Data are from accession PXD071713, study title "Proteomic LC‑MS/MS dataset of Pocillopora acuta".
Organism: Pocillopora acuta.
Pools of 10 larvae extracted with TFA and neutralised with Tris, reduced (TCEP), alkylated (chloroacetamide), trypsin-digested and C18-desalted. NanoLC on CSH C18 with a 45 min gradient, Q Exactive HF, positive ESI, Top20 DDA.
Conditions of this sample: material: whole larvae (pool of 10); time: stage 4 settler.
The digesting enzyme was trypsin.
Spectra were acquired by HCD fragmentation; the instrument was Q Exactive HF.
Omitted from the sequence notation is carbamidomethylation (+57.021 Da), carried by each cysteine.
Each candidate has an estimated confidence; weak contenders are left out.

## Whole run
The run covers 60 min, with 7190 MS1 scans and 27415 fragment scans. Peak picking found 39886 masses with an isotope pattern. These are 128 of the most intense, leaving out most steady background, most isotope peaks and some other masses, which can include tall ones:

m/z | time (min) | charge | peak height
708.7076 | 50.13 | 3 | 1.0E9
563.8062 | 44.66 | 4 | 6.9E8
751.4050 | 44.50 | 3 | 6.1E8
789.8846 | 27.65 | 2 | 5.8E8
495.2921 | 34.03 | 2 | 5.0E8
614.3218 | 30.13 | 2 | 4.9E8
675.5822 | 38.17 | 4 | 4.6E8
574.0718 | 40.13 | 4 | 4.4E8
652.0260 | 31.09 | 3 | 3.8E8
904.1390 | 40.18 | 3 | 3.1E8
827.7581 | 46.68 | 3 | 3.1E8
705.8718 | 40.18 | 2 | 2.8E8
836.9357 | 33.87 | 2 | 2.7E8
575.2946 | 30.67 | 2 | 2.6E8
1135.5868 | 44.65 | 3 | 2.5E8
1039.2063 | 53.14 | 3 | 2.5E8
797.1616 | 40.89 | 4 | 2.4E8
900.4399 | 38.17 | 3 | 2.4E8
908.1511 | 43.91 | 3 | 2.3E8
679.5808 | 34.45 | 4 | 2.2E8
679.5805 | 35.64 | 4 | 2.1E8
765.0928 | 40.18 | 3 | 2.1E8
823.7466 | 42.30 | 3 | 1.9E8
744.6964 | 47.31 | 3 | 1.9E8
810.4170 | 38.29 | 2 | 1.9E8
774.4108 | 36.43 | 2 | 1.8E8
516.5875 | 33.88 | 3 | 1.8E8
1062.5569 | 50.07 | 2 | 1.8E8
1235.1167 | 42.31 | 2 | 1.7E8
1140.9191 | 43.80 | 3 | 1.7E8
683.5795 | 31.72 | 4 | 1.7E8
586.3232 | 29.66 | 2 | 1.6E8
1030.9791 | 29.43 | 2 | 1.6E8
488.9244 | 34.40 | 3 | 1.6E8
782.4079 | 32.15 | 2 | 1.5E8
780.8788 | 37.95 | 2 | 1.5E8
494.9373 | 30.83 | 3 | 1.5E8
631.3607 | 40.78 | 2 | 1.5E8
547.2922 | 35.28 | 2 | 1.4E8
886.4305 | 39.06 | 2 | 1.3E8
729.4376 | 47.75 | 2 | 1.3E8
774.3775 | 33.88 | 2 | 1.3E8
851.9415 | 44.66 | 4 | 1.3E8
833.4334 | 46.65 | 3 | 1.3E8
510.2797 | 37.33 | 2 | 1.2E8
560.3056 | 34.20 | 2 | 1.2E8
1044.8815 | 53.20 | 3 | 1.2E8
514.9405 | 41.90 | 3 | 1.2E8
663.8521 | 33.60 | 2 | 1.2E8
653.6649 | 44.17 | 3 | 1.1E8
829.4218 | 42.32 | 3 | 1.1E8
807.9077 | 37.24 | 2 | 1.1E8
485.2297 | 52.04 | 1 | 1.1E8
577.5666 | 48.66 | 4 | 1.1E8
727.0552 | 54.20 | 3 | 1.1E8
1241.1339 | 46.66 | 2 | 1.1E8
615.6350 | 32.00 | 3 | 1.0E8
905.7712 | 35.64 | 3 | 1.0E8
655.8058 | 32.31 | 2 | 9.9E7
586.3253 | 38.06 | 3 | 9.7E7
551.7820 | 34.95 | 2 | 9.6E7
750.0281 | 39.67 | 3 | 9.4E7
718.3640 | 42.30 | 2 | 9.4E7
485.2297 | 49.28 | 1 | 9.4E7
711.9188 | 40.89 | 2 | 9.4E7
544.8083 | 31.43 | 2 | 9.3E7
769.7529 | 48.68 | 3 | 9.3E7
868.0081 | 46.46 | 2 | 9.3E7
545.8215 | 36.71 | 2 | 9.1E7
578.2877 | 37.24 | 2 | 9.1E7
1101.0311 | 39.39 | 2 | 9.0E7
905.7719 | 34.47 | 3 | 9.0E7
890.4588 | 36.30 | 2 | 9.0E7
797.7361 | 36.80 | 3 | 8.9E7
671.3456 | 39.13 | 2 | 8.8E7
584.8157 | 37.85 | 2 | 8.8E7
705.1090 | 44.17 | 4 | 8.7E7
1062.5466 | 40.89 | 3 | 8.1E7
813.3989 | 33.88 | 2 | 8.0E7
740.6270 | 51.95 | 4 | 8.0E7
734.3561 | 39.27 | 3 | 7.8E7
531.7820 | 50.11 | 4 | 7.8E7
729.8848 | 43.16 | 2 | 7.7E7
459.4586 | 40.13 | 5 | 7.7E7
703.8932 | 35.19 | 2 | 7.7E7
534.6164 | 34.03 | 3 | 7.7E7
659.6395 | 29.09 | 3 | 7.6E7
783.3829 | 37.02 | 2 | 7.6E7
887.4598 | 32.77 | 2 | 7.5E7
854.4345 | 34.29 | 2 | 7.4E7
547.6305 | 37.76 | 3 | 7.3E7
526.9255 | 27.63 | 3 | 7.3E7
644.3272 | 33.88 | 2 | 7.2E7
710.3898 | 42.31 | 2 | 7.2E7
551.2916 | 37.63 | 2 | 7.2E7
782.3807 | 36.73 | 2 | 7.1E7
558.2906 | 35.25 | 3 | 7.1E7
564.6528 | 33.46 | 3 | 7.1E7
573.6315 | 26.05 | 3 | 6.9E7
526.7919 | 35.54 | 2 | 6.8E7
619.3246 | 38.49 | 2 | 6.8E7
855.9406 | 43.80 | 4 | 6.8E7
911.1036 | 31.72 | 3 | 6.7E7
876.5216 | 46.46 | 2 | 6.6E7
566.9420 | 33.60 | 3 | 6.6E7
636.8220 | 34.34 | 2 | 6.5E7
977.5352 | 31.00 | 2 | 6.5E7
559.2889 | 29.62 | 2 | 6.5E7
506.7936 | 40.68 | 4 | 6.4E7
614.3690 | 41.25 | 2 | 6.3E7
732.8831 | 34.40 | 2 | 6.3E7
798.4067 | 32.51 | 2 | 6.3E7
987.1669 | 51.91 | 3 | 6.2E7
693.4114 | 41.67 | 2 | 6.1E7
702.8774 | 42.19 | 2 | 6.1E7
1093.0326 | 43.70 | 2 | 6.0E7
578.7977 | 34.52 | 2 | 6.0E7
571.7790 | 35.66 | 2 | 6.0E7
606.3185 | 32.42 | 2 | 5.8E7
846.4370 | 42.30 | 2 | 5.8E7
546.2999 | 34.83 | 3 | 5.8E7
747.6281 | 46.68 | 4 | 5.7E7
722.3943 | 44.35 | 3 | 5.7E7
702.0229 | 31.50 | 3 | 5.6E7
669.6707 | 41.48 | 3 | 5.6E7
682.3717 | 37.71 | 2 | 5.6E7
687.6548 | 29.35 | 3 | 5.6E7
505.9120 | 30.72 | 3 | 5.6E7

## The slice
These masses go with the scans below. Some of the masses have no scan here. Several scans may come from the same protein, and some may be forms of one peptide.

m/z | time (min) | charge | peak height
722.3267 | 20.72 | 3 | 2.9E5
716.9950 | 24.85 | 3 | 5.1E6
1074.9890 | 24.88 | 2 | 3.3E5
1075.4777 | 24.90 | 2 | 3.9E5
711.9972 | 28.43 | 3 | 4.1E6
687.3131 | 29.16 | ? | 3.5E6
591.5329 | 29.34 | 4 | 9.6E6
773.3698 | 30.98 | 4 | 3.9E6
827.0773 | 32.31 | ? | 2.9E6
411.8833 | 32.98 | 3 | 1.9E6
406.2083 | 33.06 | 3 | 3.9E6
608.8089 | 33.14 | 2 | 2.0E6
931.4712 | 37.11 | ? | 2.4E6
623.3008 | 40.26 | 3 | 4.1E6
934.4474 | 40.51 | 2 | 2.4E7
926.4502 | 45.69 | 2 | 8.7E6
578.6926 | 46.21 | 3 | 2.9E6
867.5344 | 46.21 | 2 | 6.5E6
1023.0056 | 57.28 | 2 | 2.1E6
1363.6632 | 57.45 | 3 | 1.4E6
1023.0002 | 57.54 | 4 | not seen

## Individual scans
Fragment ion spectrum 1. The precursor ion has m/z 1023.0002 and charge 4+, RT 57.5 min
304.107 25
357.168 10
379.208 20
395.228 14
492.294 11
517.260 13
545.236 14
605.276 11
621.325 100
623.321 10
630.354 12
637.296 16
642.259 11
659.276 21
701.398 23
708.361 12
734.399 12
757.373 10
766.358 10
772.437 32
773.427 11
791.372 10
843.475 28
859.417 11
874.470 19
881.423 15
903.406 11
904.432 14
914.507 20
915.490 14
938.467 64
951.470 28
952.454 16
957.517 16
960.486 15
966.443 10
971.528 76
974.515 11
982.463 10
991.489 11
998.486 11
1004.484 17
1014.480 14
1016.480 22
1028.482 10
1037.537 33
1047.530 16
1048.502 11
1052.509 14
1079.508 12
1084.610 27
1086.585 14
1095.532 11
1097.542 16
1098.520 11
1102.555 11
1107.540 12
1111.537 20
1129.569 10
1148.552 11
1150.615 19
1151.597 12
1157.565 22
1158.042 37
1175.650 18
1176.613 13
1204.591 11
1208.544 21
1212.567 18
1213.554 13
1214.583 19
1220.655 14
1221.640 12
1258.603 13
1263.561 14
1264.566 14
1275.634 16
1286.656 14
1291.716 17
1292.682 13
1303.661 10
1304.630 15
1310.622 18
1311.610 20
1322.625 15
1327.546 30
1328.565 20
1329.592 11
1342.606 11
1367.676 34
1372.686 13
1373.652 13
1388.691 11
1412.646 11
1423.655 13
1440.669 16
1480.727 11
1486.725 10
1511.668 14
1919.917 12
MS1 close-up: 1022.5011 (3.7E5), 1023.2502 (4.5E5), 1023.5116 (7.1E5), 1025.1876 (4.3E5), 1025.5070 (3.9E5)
Proposed peptide: FIEGSWAILFAHPADYTPVCTTELGCLVGM[+15.9949]IPEFTK picked at isotope +2 - 0.90
Protein: Thioredoxin domain-containing protein (pdam_00009060, A0A3M6T9B1, Pocillopora damicornis)
Fragment ions:
y3: 395.23
y5: 621.33
y6: 734.40
y8: 938.47
y9: 1037.54
y10: 1150.62
y11: 1310.62
y12: 1367.68
y13: 1480.73
b7: 791.37
b12: 1372.69
b17: 1919.92
b17++: 960.49
y8-CH4SO: 874.47
y12-CH4SO: 1303.66
b17-H2O++: 951.47

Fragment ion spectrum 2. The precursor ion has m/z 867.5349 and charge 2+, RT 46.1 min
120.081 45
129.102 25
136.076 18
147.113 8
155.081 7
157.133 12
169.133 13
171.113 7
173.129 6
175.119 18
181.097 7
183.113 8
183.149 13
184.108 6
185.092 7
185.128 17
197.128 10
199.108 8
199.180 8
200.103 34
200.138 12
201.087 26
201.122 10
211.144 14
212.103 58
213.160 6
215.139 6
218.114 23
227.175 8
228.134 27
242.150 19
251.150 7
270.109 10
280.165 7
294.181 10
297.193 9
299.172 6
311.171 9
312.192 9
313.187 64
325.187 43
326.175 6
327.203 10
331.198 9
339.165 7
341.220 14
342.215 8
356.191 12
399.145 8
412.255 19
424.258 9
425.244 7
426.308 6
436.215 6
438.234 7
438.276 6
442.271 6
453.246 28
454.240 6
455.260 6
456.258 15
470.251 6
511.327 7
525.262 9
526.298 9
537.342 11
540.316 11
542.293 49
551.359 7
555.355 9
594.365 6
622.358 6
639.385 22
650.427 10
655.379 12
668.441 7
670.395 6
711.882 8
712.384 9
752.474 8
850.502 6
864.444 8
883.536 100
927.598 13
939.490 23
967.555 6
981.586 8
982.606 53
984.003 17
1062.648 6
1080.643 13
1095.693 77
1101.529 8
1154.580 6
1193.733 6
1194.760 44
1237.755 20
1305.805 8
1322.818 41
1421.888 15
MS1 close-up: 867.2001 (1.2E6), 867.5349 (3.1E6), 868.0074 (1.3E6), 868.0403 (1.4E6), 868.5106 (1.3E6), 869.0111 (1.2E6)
Proposed peptide: AIQVQVIVPINITGIR - 0.99
Protein: Receptor protein-tyrosine kinase (PMEA_00030752, A0AAU9XVD1, Pocillopora meandrina)
Fragment ions:
y1: 175.12
y8: 883.54
y8++: 442.27
y9: 982.61
y10: 1095.69
y11: 1194.76
y12: 1322.82
y13: 1421.89
b2: 185.13
b3: 313.19
b4: 412.26
b5: 540.32
b6: 639.39
b7: 752.47
y12-NH3: 1305.81
b6-NH3: 622.36
a2: 157.13
internal PIN: 325.19
internal VQV: 327.20
internal IQV: 341.22
internal QVQ: 356.19
internal VPIN: 424.26
internal QVQV: 455.26
Likely co-fragmented peptide: LLAGVTIAQGGVLPNIQA/2 at m/z 868.01, with y2 218.11, b2 227.18, y3 331.20, y5 542.29, b6 555.36, y6 655.38, b12 1080.64, b13 1193.73

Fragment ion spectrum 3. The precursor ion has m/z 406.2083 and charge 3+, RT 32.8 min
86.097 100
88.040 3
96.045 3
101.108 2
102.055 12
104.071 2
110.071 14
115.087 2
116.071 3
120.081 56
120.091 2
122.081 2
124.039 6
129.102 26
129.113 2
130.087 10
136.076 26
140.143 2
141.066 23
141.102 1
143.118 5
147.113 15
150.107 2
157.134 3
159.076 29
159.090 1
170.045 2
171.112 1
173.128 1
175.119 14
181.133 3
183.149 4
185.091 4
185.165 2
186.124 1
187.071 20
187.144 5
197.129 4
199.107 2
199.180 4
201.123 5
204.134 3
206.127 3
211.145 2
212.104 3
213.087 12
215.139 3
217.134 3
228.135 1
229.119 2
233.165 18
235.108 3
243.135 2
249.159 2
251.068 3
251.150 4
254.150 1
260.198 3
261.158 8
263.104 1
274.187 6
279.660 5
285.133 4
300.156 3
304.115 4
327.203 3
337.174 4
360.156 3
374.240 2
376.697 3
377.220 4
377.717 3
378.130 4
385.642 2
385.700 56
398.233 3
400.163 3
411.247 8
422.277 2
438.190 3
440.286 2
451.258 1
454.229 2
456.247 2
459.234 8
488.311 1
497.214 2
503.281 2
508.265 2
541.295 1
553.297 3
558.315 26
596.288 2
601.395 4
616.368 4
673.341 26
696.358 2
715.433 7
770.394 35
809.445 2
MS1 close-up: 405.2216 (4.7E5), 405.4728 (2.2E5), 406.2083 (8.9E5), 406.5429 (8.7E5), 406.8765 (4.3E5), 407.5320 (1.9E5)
Proposed peptide: GEIFPDFHVR - 0.99
Protein: Thioredoxin domain-containing protein (pdam_00009060, A0A3M6T9B1, Pocillopora damicornis)
Fragment ions:
y1: 175.12
y2: 274.19
y3: 411.25
y3++: 206.13
y4: 558.32
y4++: 279.66
y5: 673.34
y5++: 337.17
y6: 770.39
y6++: 385.70
y7++: 459.23
b2: 187.07
b3: 300.16
y6-H2O++: 376.70
a2: 159.08
internal PD-CO: 185.09
internal PD: 213.09
internal EI-CO: 215.14
internal IF-CO: 233.17
internal DF-CO: 235.11
internal EI: 243.14
internal IF: 261.16
internal DF: 263.10
internal FH: 285.13
internal FPD: 360.16
internal DFH: 400.16
internal PDFH: 497.21
immonium L/I: 86.10
immonium D: 88.04
immonium E: 102.06
immonium H: 110.07
immonium F: 120.08
immonium R: 129.11

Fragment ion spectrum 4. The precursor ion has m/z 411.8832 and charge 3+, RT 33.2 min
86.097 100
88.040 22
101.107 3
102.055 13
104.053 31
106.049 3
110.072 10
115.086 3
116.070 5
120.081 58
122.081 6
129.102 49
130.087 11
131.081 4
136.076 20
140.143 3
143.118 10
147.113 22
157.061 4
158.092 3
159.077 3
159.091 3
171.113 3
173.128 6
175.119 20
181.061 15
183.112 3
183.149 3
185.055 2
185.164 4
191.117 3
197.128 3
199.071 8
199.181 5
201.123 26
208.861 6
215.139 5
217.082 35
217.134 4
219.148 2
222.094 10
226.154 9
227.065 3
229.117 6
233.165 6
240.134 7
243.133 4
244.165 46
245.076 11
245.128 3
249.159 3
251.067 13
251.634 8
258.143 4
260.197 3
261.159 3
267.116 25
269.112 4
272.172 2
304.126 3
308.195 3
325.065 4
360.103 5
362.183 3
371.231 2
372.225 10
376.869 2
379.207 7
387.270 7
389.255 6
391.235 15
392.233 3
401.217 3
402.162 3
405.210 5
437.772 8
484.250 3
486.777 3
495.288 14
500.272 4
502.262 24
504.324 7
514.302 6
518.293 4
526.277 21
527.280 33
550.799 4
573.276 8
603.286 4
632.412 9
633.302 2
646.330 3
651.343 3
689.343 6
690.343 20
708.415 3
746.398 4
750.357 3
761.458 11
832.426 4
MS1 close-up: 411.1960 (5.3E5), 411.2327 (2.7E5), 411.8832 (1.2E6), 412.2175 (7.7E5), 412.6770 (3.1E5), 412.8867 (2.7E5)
Proposed peptide: DEDLEKLFPK - 0.99
Protein: Thioredoxin domain-containing protein (pdam_00009060, A0A3M6T9B1, Pocillopora damicornis)
Fragment ions:
y1: 147.11
y2: 244.17
y3: 391.24
y4: 504.32
y5: 632.41
y6: 761.46
y7++: 437.77
y8++: 495.29
b2: 245.08
b3: 360.10
y1-H2O: 129.10
y1-NH3: 130.09
y2-H2O: 226.15
y5-NH3++: 308.20
y6-H2O++: 372.23
y8-NH3++: 486.78
y9-H2O++: 550.80
b2-H2O: 227.07
a1: 88.04
a2: 217.08
internal LEK: 371.23
internal KLF: 389.26
internal EKLF: 518.29
immonium L/I: 86.10
immonium K: 101.11
immonium E: 102.06
immonium F: 120.08

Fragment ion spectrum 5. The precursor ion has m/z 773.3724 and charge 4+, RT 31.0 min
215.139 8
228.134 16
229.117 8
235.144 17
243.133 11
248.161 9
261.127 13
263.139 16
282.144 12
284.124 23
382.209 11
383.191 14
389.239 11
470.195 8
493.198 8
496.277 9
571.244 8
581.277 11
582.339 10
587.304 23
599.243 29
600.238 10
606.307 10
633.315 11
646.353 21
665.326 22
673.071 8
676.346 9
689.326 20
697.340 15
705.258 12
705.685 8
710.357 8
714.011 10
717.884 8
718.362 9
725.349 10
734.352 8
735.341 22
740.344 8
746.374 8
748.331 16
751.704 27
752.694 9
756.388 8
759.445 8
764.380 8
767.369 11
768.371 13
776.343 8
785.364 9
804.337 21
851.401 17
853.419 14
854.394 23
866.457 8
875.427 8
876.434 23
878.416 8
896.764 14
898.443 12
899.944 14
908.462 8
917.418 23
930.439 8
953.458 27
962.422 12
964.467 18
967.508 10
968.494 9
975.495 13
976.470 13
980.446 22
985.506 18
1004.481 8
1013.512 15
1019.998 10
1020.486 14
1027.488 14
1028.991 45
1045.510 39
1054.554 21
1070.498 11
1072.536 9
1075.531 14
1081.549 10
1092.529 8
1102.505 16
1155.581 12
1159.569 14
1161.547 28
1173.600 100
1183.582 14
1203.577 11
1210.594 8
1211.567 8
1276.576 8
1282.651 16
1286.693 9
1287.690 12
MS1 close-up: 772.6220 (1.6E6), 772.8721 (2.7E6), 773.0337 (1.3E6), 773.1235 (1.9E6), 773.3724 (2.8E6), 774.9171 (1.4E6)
Proposed peptide: QVATPADWEPGKDCM[+15.9949]VLPTVKDEDLEK picked at isotope +3 - 0.50; QVATPADWEP[+15.9949]GKDCMVLPTVKDEDLEK picked at isotope +3 - 0.40
The fragments leave the site open.
Protein: Thioredoxin domain-containing protein (pdam_00009060, A0A3M6T9B1, Pocillopora damicornis)
Fragment ions (first sequence):
y3: 389.24
y5: 633.32
y6: 748.33
y7: 876.43
y8: 975.50
y10: 1173.60
y10++: 587.30
y11: 1286.69
y18++: 1045.51
y18+++: 697.34
y19+++: 740.34
y23+++: 896.76
y24+++: 930.44
b2: 228.13
y10-H2O: 1155.58
y18-CH4SO++: 1013.51
b3-NH3: 282.14
b4-H2O: 382.21
b4-NH3: 383.19
b7-H2O: 665.33
b8-H2O: 851.40
b9-H2O: 980.45
b13-H2O++: 689.33
b21-H2O++: 1161.55
prec-NH3++++: 768.37
internal PAD: 284.12
internal PADWE: 599.24
y11 13C: 1287.69

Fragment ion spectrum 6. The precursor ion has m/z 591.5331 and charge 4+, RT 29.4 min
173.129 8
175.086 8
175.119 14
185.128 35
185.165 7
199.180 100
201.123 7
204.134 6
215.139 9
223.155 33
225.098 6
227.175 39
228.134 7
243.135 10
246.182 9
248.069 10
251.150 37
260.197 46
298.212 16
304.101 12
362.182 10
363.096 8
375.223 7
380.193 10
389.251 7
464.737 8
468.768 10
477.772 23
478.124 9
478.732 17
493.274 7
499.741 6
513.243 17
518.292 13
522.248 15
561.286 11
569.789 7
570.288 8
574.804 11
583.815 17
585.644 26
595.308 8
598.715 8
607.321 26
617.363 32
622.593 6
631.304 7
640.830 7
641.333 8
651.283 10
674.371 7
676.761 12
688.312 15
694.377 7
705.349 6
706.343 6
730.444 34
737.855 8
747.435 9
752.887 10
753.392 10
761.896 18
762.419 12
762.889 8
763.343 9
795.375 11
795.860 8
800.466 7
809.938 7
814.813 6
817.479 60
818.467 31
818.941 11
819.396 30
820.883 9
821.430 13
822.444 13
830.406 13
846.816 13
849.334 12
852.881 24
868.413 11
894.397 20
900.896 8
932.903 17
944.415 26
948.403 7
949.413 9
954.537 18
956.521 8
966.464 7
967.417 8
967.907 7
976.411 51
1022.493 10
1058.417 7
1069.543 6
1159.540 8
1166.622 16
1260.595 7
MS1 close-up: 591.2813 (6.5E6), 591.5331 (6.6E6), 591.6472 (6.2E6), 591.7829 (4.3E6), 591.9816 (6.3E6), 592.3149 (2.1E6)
Proposed peptide: LIALSCDDVDTHKGWM[+15.9949]EDIK picked at isotope +1 - 0.95; LIALSCDDVDTHKGW[+15.9949]MEDIK picked at isotope +1 - 0.05
The fragments leave the site open.
Protein: Thioredoxin domain-containing protein (pdam_00009060, A0A3M6T9B1, Pocillopora damicornis)
Fragment ions (first sequence):
y2: 260.20
y3: 375.22
y7: 894.40
y8: 1022.49
y9: 1159.54
y10: 1260.60
y11++: 688.31
y12++: 737.86
y13++: 795.38
y14++: 852.88
y15++: 932.90
y16++: 976.41
y16+++: 651.28
b2: 227.18
b3: 298.21
y7-CH4SO: 830.41
y14-CH4SO++: 820.88
y15-CH4SO++: 900.90
y16-CH4SO++: 944.42
y16-H2O++: 967.42
y16-NH3++: 967.91
a2: 199.18
internal SCD: 363.10
internal SCDD: 478.12

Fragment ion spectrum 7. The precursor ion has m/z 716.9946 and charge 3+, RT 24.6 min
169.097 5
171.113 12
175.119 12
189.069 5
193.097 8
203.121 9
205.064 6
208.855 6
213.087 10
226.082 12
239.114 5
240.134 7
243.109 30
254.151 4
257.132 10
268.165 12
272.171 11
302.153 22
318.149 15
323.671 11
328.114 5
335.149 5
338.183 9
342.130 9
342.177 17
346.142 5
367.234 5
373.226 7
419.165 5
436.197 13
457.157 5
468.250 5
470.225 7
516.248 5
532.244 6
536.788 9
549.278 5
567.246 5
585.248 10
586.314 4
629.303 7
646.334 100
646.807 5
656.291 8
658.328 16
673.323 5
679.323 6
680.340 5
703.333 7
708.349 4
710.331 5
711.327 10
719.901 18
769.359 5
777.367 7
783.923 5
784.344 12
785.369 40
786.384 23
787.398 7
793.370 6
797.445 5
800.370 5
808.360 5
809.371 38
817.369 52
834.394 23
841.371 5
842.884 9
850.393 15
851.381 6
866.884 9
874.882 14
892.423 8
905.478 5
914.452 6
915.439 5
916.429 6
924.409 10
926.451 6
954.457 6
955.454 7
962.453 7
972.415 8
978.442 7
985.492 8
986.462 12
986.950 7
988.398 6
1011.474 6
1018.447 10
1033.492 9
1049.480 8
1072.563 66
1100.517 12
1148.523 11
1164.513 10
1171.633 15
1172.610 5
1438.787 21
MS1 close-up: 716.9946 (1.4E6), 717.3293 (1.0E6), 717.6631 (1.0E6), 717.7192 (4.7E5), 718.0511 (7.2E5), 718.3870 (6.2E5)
Proposed peptide: LGMVDPDEKDAQGM[+15.9949]PLTCR - 0.98
Protein: Thioredoxin domain-containing protein (pdam_00009060, A0A3M6T9B1, Pocillopora damicornis)
Fragment ions:
y1: 175.12
y2: 335.15
y3: 436.20
y4: 549.28
y5: 646.33
y5++: 323.67
y6: 793.37
y7: 850.39
y8: 978.44
y9: 1049.48
y10: 1164.51
y11++: 646.81
y12++: 711.33
y14++: 817.37
y15++: 874.88
y16++: 924.41
y18++: 1018.45
b2: 171.11
b3: 302.15
b5: 516.25
y5-NH3: 629.30
y8-CH4SO: 914.45
y9-CH4SO: 985.49
y10-CH4SO: 1100.52
y14-CH4SO++: 785.37
y14-H2O++: 808.36
y15-CH4SO++: 842.88
y16-CH4SO++: 892.42
internal DPD: 328.11
internal PDE: 342.13
internal MVD: 346.14
internal DPDE: 457.16
internal PDEK: 470.23
internal PDEKD: 585.25
internal PDEKDA: 656.29

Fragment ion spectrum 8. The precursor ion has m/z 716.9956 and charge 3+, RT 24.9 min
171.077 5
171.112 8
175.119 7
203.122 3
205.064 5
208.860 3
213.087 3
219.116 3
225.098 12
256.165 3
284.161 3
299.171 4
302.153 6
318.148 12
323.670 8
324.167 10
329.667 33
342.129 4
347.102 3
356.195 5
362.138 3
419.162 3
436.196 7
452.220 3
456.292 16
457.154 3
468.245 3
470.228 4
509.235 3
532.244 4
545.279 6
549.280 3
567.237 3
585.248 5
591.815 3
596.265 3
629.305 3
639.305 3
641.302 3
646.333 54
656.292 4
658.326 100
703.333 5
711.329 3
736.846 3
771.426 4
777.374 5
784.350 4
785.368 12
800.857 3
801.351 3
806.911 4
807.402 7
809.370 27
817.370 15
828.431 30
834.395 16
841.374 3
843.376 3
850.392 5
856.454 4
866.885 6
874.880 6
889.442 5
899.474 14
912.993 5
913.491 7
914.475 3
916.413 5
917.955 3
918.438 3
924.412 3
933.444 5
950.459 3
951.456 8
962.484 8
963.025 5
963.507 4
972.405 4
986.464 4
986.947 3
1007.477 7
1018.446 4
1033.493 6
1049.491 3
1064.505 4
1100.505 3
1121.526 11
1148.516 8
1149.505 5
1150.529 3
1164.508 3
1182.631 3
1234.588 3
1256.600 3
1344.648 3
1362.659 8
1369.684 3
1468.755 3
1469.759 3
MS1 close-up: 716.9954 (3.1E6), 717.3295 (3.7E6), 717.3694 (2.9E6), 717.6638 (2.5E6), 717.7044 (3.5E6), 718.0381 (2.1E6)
Same precursor as scan 7 and at about the same time. A modification may sit on another residue here, which would move the fragments between the two sites. The peaks in common include scan 7's b2, y1, y3, y4, y5, y5++ and y18++.
Proposed peptide: LGM[+15.9949]VDPDEKDAQGMPLTCR - 0.99
Protein: Thioredoxin domain-containing protein (pdam_00009060, A0A3M6T9B1, Pocillopora damicornis)
Fragment ions:
y1: 175.12
y3: 436.20
y4: 549.28
y5: 646.33
y5++: 323.67
y6: 777.37
y7: 834.40
y9: 1033.49
y10: 1148.52
y12++: 703.33
y14++: 809.37
y15++: 866.89
y16++: 916.41
y18++: 1018.45
b2: 171.11
b3: 318.15
b5: 532.24
b15++: 800.86
y7-NH3: 817.37
b5-CH4SO: 468.25
internal PDE: 342.13
internal M[+15.9949]VD: 362.14
internal GM[+15.9949]VD: 419.16
internal DPDE: 457.15
internal PDEKD: 585.25
internal PDEKDA: 656.29
b15++ 13C: 801.35

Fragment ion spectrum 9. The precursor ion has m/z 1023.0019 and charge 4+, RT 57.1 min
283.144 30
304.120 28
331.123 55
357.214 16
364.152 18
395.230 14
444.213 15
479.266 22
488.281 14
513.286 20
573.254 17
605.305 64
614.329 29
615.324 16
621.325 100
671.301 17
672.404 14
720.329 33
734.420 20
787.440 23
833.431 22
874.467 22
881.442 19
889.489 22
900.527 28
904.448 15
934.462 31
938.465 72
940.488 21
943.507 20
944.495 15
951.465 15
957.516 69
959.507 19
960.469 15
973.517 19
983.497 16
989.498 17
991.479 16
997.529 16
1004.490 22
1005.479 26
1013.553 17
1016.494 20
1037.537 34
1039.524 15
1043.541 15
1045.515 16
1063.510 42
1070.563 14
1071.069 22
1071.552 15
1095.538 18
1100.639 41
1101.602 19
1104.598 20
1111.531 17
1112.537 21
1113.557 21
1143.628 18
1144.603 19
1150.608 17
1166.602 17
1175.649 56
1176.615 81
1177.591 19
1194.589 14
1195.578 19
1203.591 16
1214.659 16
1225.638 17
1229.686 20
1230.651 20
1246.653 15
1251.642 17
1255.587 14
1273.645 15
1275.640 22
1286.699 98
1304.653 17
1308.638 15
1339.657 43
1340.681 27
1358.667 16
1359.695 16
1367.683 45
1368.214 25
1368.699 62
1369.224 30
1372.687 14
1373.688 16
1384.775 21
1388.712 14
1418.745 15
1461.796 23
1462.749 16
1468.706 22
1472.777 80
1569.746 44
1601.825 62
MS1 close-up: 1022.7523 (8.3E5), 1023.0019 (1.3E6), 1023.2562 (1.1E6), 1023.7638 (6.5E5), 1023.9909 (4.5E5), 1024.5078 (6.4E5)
Proposed peptide: FIEGSWAILFAHPADYTPVCTTELGCLVGM[+15.9949]IPEFTK picked at isotope +2 - 0.90
Protein: Thioredoxin domain-containing protein (pdam_00009060, A0A3M6T9B1, Pocillopora damicornis)
Fragment ions:
y3: 395.23
y5: 621.33
y6: 734.42
y7: 881.44
y8: 938.47
y9: 1037.54
y10: 1150.61
y12: 1367.68
y25+++: 951.47
b6: 720.33
b8: 904.45
b12: 1372.69
b17++: 960.47
y8-CH4SO: 874.47
y11-CH4SO: 1246.65
y13-H2O: 1462.75
b12 13C: 1373.69

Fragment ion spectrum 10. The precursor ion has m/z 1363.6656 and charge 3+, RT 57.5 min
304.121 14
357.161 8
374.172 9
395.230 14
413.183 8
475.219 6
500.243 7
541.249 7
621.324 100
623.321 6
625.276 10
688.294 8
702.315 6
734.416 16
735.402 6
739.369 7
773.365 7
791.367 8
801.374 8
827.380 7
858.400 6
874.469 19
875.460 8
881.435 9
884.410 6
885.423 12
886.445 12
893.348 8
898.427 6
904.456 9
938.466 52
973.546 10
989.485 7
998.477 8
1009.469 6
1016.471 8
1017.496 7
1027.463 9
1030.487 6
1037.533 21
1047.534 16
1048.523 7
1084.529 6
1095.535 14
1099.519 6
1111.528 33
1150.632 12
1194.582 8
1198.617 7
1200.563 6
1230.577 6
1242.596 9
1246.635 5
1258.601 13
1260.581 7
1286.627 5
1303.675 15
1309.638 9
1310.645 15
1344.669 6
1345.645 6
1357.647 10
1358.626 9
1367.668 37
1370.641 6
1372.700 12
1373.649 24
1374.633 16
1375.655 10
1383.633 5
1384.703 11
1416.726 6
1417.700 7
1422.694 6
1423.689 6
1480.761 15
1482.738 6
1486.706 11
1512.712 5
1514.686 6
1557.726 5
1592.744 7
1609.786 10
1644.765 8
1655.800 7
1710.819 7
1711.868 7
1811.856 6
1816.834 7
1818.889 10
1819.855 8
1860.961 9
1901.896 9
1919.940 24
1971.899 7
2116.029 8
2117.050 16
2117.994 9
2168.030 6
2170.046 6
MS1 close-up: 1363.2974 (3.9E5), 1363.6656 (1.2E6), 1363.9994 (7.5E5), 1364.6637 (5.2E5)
Proposed peptide: FIEGSWAILFAHPADYTPVCTTELGCLVGM[+15.9949]IPEFTK picked at isotope +2 - 0.99
Protein: Thioredoxin domain-containing protein (pdam_00009060, A0A3M6T9B1, Pocillopora damicornis)
Fragment ions:
y3: 395.23
y5: 621.32
y6: 734.42
y7: 881.44
y8: 938.47
y9: 1037.53
y10: 1150.63
y11: 1310.65
y12: 1367.67
y13: 1480.76
y14: 1609.79
y15: 1710.82
y16: 1811.86
y17: 1971.90
y19: 2168.03
y19++: 1084.53
y23++: 1309.64
b7: 791.37
b8: 904.46
b12: 1372.70
b15: 1655.80
b16: 1818.89
b17: 1919.94
b19: 2116.03
y8-CH4SO: 874.47
y12-CH4SO: 1303.68
y14-NH3: 1592.74
b6-H2O: 702.32
b7-H2O: 773.37
b8-H2O: 886.45
b17-H2O: 1901.90
b22-H2O++: 1230.58
internal PVC: 357.16
internal PEF: 374.17
internal PEFT: 475.22
internal PVCTTE: 688.29
b19 13C: 2117.05

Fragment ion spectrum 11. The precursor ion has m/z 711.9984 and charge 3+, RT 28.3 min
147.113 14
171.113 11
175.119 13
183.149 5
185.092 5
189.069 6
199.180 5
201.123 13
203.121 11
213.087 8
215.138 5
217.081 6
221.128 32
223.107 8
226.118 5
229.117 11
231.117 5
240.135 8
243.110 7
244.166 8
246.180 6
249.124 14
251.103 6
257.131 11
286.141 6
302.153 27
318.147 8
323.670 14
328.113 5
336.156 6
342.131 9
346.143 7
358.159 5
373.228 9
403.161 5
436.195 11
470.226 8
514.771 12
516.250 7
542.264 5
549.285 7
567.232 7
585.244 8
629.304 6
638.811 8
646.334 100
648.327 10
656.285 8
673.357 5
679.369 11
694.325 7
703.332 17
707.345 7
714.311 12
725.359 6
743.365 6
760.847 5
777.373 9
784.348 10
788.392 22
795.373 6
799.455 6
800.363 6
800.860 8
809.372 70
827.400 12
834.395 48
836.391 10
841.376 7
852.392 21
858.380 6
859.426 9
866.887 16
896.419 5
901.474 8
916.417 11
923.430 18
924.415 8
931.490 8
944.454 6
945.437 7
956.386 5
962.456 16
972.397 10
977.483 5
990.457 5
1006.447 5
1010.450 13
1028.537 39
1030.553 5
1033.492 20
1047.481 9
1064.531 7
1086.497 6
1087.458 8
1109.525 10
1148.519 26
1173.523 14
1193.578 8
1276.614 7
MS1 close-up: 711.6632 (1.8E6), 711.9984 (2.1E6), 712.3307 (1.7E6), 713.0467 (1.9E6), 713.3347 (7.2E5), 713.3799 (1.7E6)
Proposed peptide: LGMVDPDEKDAQGMPLTCR picked at isotope +1 - 0.99
Protein: Thioredoxin domain-containing protein (pdam_00009060, A0A3M6T9B1, Pocillopora damicornis)
Fragment ions:
y1: 175.12
y3: 436.20
y4: 549.29
y5: 646.33
y5++: 323.67
y6: 777.37
y7: 834.40
y8: 962.46
y9: 1033.49
y10: 1148.52
y11: 1276.61
y11++: 638.81
y12++: 703.33
y13++: 760.85
y14++: 809.37
y15++: 866.89
y16++: 916.42
y18++: 1010.45
b2: 171.11
b3: 302.15
b5: 516.25
y5-NH3: 629.30
y8-NH3: 945.44
y12-H2O++: 694.33
y14-H2O++: 800.36
y14-NH3++: 800.86
y15-NH3++: 858.38
b15-NH3++: 784.35
internal DP-CO: 185.09
internal GM: 189.07
internal MV-CO: 203.12
internal DP: 213.09
internal LT: 215.14
internal MV: 231.12
internal DPD: 328.11
internal PDE: 342.13
internal MVD: 346.14
internal GMVD: 403.16
internal PDEK: 470.23
internal PDEKDA: 656.29

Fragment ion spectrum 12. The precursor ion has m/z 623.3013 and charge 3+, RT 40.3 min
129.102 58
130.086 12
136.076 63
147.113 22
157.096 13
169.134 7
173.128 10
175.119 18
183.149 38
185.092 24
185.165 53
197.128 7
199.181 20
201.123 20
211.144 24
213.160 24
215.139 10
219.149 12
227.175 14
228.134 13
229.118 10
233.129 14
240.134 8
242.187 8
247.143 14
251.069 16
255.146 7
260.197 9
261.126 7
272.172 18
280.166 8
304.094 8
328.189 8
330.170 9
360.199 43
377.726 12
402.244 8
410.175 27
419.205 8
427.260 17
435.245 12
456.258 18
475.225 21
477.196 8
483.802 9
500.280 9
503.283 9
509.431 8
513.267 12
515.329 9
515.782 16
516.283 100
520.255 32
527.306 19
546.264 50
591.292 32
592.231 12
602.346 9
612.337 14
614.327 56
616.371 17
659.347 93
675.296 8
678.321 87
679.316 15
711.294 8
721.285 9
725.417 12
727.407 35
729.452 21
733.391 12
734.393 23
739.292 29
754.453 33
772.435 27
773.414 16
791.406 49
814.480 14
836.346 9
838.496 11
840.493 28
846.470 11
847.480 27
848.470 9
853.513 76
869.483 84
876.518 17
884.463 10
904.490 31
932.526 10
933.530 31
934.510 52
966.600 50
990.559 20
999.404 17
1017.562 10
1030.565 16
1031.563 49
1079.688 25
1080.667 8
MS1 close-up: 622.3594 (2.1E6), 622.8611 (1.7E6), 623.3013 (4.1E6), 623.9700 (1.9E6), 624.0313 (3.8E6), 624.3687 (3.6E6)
Proposed peptide: TDLM[+15.9949]DFPYPIIADQGR - 0.98
Protein: Thioredoxin domain-containing protein (pdam_00009060, A0A3M6T9B1, Pocillopora damicornis)
Fragment ions:
y1: 175.12
y3: 360.20
y4: 475.23
y5: 546.26
y6: 659.35
y7: 772.44
y8: 869.48
y8++: 435.25
b3: 330.17
b4: 477.20
b5: 592.23
b6: 739.29
b7: 836.35
b8: 999.40
b6-CH4SO: 675.30
b6-H2O: 721.29
immonium Y: 136.08
Likely co-fragmented peptide: KLPTSVQVILLSATM[+15.9949]PR/3 at m/z 624.03, with b2 242.19, y2 272.17, y3 419.21, y4 520.26, y5 591.29, y6 678.32, y7 791.41, b8 853.51, y8 904.49, b9 966.60, b10 1079.69

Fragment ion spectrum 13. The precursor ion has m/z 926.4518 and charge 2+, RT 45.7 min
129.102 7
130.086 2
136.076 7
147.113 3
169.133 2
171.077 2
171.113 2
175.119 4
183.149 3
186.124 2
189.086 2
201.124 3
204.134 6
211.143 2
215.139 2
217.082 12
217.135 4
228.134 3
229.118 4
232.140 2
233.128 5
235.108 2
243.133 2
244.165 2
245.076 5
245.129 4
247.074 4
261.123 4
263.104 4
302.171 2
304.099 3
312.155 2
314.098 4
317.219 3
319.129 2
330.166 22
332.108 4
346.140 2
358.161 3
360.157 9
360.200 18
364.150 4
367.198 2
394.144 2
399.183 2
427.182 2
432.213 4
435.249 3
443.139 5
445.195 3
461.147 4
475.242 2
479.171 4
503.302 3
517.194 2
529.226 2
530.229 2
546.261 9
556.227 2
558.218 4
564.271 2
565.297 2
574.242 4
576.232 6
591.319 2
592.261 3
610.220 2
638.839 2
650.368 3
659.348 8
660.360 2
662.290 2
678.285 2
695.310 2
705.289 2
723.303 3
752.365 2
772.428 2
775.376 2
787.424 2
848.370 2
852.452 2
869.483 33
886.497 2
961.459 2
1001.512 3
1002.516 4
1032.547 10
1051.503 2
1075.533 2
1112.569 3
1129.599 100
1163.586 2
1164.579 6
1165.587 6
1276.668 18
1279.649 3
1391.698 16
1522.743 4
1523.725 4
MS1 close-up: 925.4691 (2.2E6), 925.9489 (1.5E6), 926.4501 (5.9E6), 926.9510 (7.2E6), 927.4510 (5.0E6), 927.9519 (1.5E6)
Compared with scan 12, the neutral mass is about 15.99 Da lighter. Shared peaks include that scan's b3, y1, y3, y5, y6, y7, y8 and y8++. Shifted by that mass: that scan's b5 to 576.23, b6 to 723.30.
Proposed peptide: TDLMDFPYPIIADQGR - 0.99
Protein: Thioredoxin domain-containing protein (pdam_00009060, A0A3M6T9B1, Pocillopora damicornis)
Fragment ions:
y1: 175.12
y2: 232.14
y3: 360.20
y5: 546.26
y6: 659.35
y7: 772.43
y8: 869.48
y8++: 435.25
y9: 1032.55
y10: 1129.60
y10++: 565.30
y11: 1276.67
y11++: 638.84
y12: 1391.70
y13: 1522.74
b2: 217.08
b3: 330.17
b5: 576.23
b6: 723.30
y8-NH3: 852.45
y10-NH3: 1112.57
b3-H2O: 312.16
b5-H2O: 558.22
b6-H2O: 705.29
a2: 189.09
a3: 302.17
a6: 695.31
internal PI-CO: 183.15
internal DL-CO: 201.12
internal PI: 211.14
internal LM-CO: 217.14
internal DL: 229.12
internal PY-CO: 233.13
internal DF-CO: 235.11
internal LM: 245.13
internal MD: 247.07
internal PY: 261.12
internal DF: 263.10
internal DLM: 360.16
internal MDF: 394.14
immonium Y: 136.08

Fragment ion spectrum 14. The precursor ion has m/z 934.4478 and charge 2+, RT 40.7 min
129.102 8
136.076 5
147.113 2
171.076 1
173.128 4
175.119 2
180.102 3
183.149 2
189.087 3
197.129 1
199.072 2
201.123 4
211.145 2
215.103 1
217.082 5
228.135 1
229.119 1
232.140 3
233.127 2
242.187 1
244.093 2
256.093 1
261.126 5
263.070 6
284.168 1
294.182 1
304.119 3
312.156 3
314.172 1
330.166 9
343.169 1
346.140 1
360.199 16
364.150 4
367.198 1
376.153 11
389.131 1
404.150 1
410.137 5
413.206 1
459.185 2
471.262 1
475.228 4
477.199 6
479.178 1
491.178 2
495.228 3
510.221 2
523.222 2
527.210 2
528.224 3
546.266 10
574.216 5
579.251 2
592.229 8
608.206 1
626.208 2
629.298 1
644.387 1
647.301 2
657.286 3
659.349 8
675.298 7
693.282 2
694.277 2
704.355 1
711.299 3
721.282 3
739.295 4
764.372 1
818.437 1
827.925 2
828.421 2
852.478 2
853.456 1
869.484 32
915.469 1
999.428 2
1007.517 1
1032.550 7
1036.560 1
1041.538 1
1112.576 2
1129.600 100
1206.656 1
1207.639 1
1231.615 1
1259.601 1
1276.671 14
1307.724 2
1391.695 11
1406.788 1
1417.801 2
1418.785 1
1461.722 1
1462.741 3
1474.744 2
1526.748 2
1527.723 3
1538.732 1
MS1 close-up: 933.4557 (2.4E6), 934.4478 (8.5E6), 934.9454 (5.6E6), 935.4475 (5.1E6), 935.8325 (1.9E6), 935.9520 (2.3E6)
Same neutral mass as scan 12, in a different charge state and at about the same time. The peaks in common include scan 12's b5, b6, y1, y3, y4, y5, y6 and y8.
Proposed peptide: TDLM[+15.9949]DFPYPIIADQGR - 0.99
Protein: Thioredoxin domain-containing protein (pdam_00009060, A0A3M6T9B1, Pocillopora damicornis)
Fragment ions:
y1: 175.12
y2: 232.14
y3: 360.20
y4: 475.23
y5: 546.27
y6: 659.35
y8: 869.48
y9: 1032.55
y10: 1129.60
y11: 1276.67
y12: 1391.70
y13: 1538.73
b2: 217.08
b3: 330.17
b4: 477.20
b5: 592.23
b6: 739.30
y3-NH3: 343.17
y10-NH3: 1112.58
b2-H2O: 199.07
b3-H2O: 312.16
b4-CH4SO: 413.21
b4-H2O: 459.19
b5-H2O: 574.22
b6-CH4SO: 675.30
b6-H2O: 721.28
a2: 189.09
a6: 711.30
internal PI-CO: 183.15
internal DL-CO: 201.12
internal PI: 211.15
internal DL: 229.12
internal DQ: 244.09
internal LM[+15.9949]: 261.13
internal M[+15.9949]D: 263.07
internal DLM[+15.9949]: 376.15
internal M[+15.9949]DF: 410.14
internal PYPI: 471.26
internal DLM[+15.9949]D: 491.18
internal LM[+15.9949]DF: 523.22
immonium Y: 136.08

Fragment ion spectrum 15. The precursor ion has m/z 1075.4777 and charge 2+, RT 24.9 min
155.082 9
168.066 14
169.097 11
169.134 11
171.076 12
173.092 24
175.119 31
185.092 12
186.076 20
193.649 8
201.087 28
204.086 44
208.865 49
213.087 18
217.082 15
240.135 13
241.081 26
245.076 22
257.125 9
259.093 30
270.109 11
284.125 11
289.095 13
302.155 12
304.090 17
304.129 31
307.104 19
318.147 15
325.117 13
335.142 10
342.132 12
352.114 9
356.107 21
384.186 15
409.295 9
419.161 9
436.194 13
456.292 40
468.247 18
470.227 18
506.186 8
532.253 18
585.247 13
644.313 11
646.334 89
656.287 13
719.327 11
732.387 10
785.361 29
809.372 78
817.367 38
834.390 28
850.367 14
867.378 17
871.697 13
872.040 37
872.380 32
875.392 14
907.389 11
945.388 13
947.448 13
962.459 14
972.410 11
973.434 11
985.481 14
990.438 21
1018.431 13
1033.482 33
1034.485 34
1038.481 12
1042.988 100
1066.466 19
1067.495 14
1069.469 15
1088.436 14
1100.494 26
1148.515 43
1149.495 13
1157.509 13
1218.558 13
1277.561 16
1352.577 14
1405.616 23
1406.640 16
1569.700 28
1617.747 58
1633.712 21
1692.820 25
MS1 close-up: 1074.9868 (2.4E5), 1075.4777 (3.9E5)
Proposed peptide: LGM[+15.9949]VDPDEKDAQGMPLTCR picked at isotope +1 - 0.75; another sequence or form - 0.25
Protein: Thioredoxin domain-containing protein (pdam_00009060, A0A3M6T9B1, Pocillopora damicornis), if the peptide is right
Fragment ions:
y1: 175.12
y3: 436.19
y5: 646.33
y7: 834.39
y8: 962.46
y9: 1033.48
y10: 1148.52
y14: 1617.75
y14++: 809.37
y18++: 1018.43
b3: 318.15
b5: 532.25
y7-NH3: 817.37
b5-CH4SO: 468.25
prec-CH4SO++: 1042.99
prec-NH3++: 1066.47
internal AQG: 257.13
internal GM[+15.9949]VD: 419.16
internal PDEK: 470.23
internal PDEKD: 585.25
internal PDEKDA: 656.29
y9 13C: 1034.49

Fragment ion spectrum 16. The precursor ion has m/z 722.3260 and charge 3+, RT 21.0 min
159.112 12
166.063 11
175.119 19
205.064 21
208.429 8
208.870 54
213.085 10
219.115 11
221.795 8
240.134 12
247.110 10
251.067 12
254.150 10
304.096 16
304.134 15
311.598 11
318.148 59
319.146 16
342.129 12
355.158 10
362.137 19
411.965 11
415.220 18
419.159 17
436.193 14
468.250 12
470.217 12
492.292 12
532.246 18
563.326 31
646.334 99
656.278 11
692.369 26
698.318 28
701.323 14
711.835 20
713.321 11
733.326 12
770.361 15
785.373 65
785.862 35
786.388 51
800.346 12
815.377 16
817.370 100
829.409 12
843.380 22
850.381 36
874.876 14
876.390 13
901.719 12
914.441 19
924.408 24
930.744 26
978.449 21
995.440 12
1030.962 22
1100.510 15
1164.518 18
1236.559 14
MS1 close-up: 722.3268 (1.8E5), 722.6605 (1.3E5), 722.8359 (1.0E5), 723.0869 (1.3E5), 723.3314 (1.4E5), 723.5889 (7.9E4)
Compared with scan 8, this peptide measures about 15.99 Da heavier. The peaks in common include that scan's b3, b5, y1, y3 and y5. Shifted by that mass, divided by the ion's charge: that scan's y7 to 850.38, y10 to 1164.52, y14++ to 817.37, y15++ to 874.88, y16++ to 924.41.
Proposed peptide: LGM[+15.9949]VDPDEKDAQGM[+15.9949]PLTCR - 0.99
Protein: Thioredoxin domain-containing protein (pdam_00009060, A0A3M6T9B1, Pocillopora damicornis)
Fragment ions:
y1: 175.12
y3: 436.19
y5: 646.33
y7: 850.38
y8: 978.45
y10: 1164.52
y14++: 817.37
y15++: 874.88
y16++: 924.41
b3: 318.15
b5: 532.25
y7-CH4SO: 786.39
y10-CH4SO: 1100.51
y14-CH4SO++: 785.37
b3-CH4SO: 254.15
b15-NH3++: 800.35
internal GM[+15.9949]V: 304.13
internal PDE: 342.13
internal M[+15.9949]VD: 362.14
internal GM[+15.9949]VD: 419.16

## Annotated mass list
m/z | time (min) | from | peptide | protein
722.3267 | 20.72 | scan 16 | LGM[+15.9949]VDPDEKDAQGM[+15.9949]PLTCR | Thioredoxin domain-containing protein (A0A3M6T9B1)
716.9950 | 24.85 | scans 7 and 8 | LGM[+15.9949]VDPDEKDAQGMPLTCR | Thioredoxin domain-containing protein (A0A3M6T9B1)
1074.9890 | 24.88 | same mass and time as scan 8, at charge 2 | LGM[+15.9949]VDPDEKDAQGMPLTCR | Thioredoxin domain-containing protein (A0A3M6T9B1)
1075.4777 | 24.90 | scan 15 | LGM[+15.9949]VDPDEKDAQGMPLTCR picked at isotope +1 (uncertain) | Thioredoxin domain-containing protein (A0A3M6T9B1), if the peptide is right
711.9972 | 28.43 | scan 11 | LGMVDPDEKDAQGMPLTCR picked at isotope +1 | Thioredoxin domain-containing protein (A0A3M6T9B1)
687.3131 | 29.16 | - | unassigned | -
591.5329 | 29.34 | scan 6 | LIALSCDDVDTHKGWM[+15.9949]EDIK picked at isotope +1 (site uncertain) | Thioredoxin domain-containing protein (A0A3M6T9B1)
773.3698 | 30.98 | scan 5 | QVATPADWEPGKDCM[+15.9949]VLPTVKDEDLEK picked at isotope +3 (site uncertain) | Thioredoxin domain-containing protein (A0A3M6T9B1)
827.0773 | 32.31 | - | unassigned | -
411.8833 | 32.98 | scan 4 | DEDLEKLFPK | Thioredoxin domain-containing protein (A0A3M6T9B1)
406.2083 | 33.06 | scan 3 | GEIFPDFHVR | Thioredoxin domain-containing protein (A0A3M6T9B1)
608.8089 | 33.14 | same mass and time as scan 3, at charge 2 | GEIFPDFHVR | Thioredoxin domain-containing protein (A0A3M6T9B1)
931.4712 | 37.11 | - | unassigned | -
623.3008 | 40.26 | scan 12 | TDLM[+15.9949]DFPYPIIADQGR | Thioredoxin domain-containing protein (A0A3M6T9B1)
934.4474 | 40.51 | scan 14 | TDLM[+15.9949]DFPYPIIADQGR | Thioredoxin domain-containing protein (A0A3M6T9B1)
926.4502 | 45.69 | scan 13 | TDLMDFPYPIIADQGR | Thioredoxin domain-containing protein (A0A3M6T9B1)
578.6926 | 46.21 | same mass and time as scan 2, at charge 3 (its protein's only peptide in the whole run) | AIQVQVIVPINITGIR | Receptor protein-tyrosine kinase (A0AAU9XVD1) (rests on one peptide)
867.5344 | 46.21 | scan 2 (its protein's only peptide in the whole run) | AIQVQVIVPINITGIR | Receptor protein-tyrosine kinase (A0AAU9XVD1) (rests on one peptide)
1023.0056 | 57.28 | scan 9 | FIEGSWAILFAHPADYTPVCTTELGCLVGM[+15.9949]IPEFTK picked at isotope +2 | Thioredoxin domain-containing protein (A0A3M6T9B1)
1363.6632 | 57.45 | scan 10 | FIEGSWAILFAHPADYTPVCTTELGCLVGM[+15.9949]IPEFTK picked at isotope +2 | Thioredoxin domain-containing protein (A0A3M6T9B1)
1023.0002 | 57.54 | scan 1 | FIEGSWAILFAHPADYTPVCTTELGCLVGM[+15.9949]IPEFTK picked at isotope +2 | Thioredoxin domain-containing protein (A0A3M6T9B1)

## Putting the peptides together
- Scans 1, 3, 4, 5, 6, 7, 8, 9, 10, 11, 12, 13, 14 and 16: 7 peptides of Thioredoxin domain-containing protein (pdam_00009060, A0A3M6T9B1, Pocillopora damicornis). These scans cover residues 5-14, 25-60, 65-84, 89-104, 110-128 and 172-202 of its 225 residues. Scan 15 may belong here too.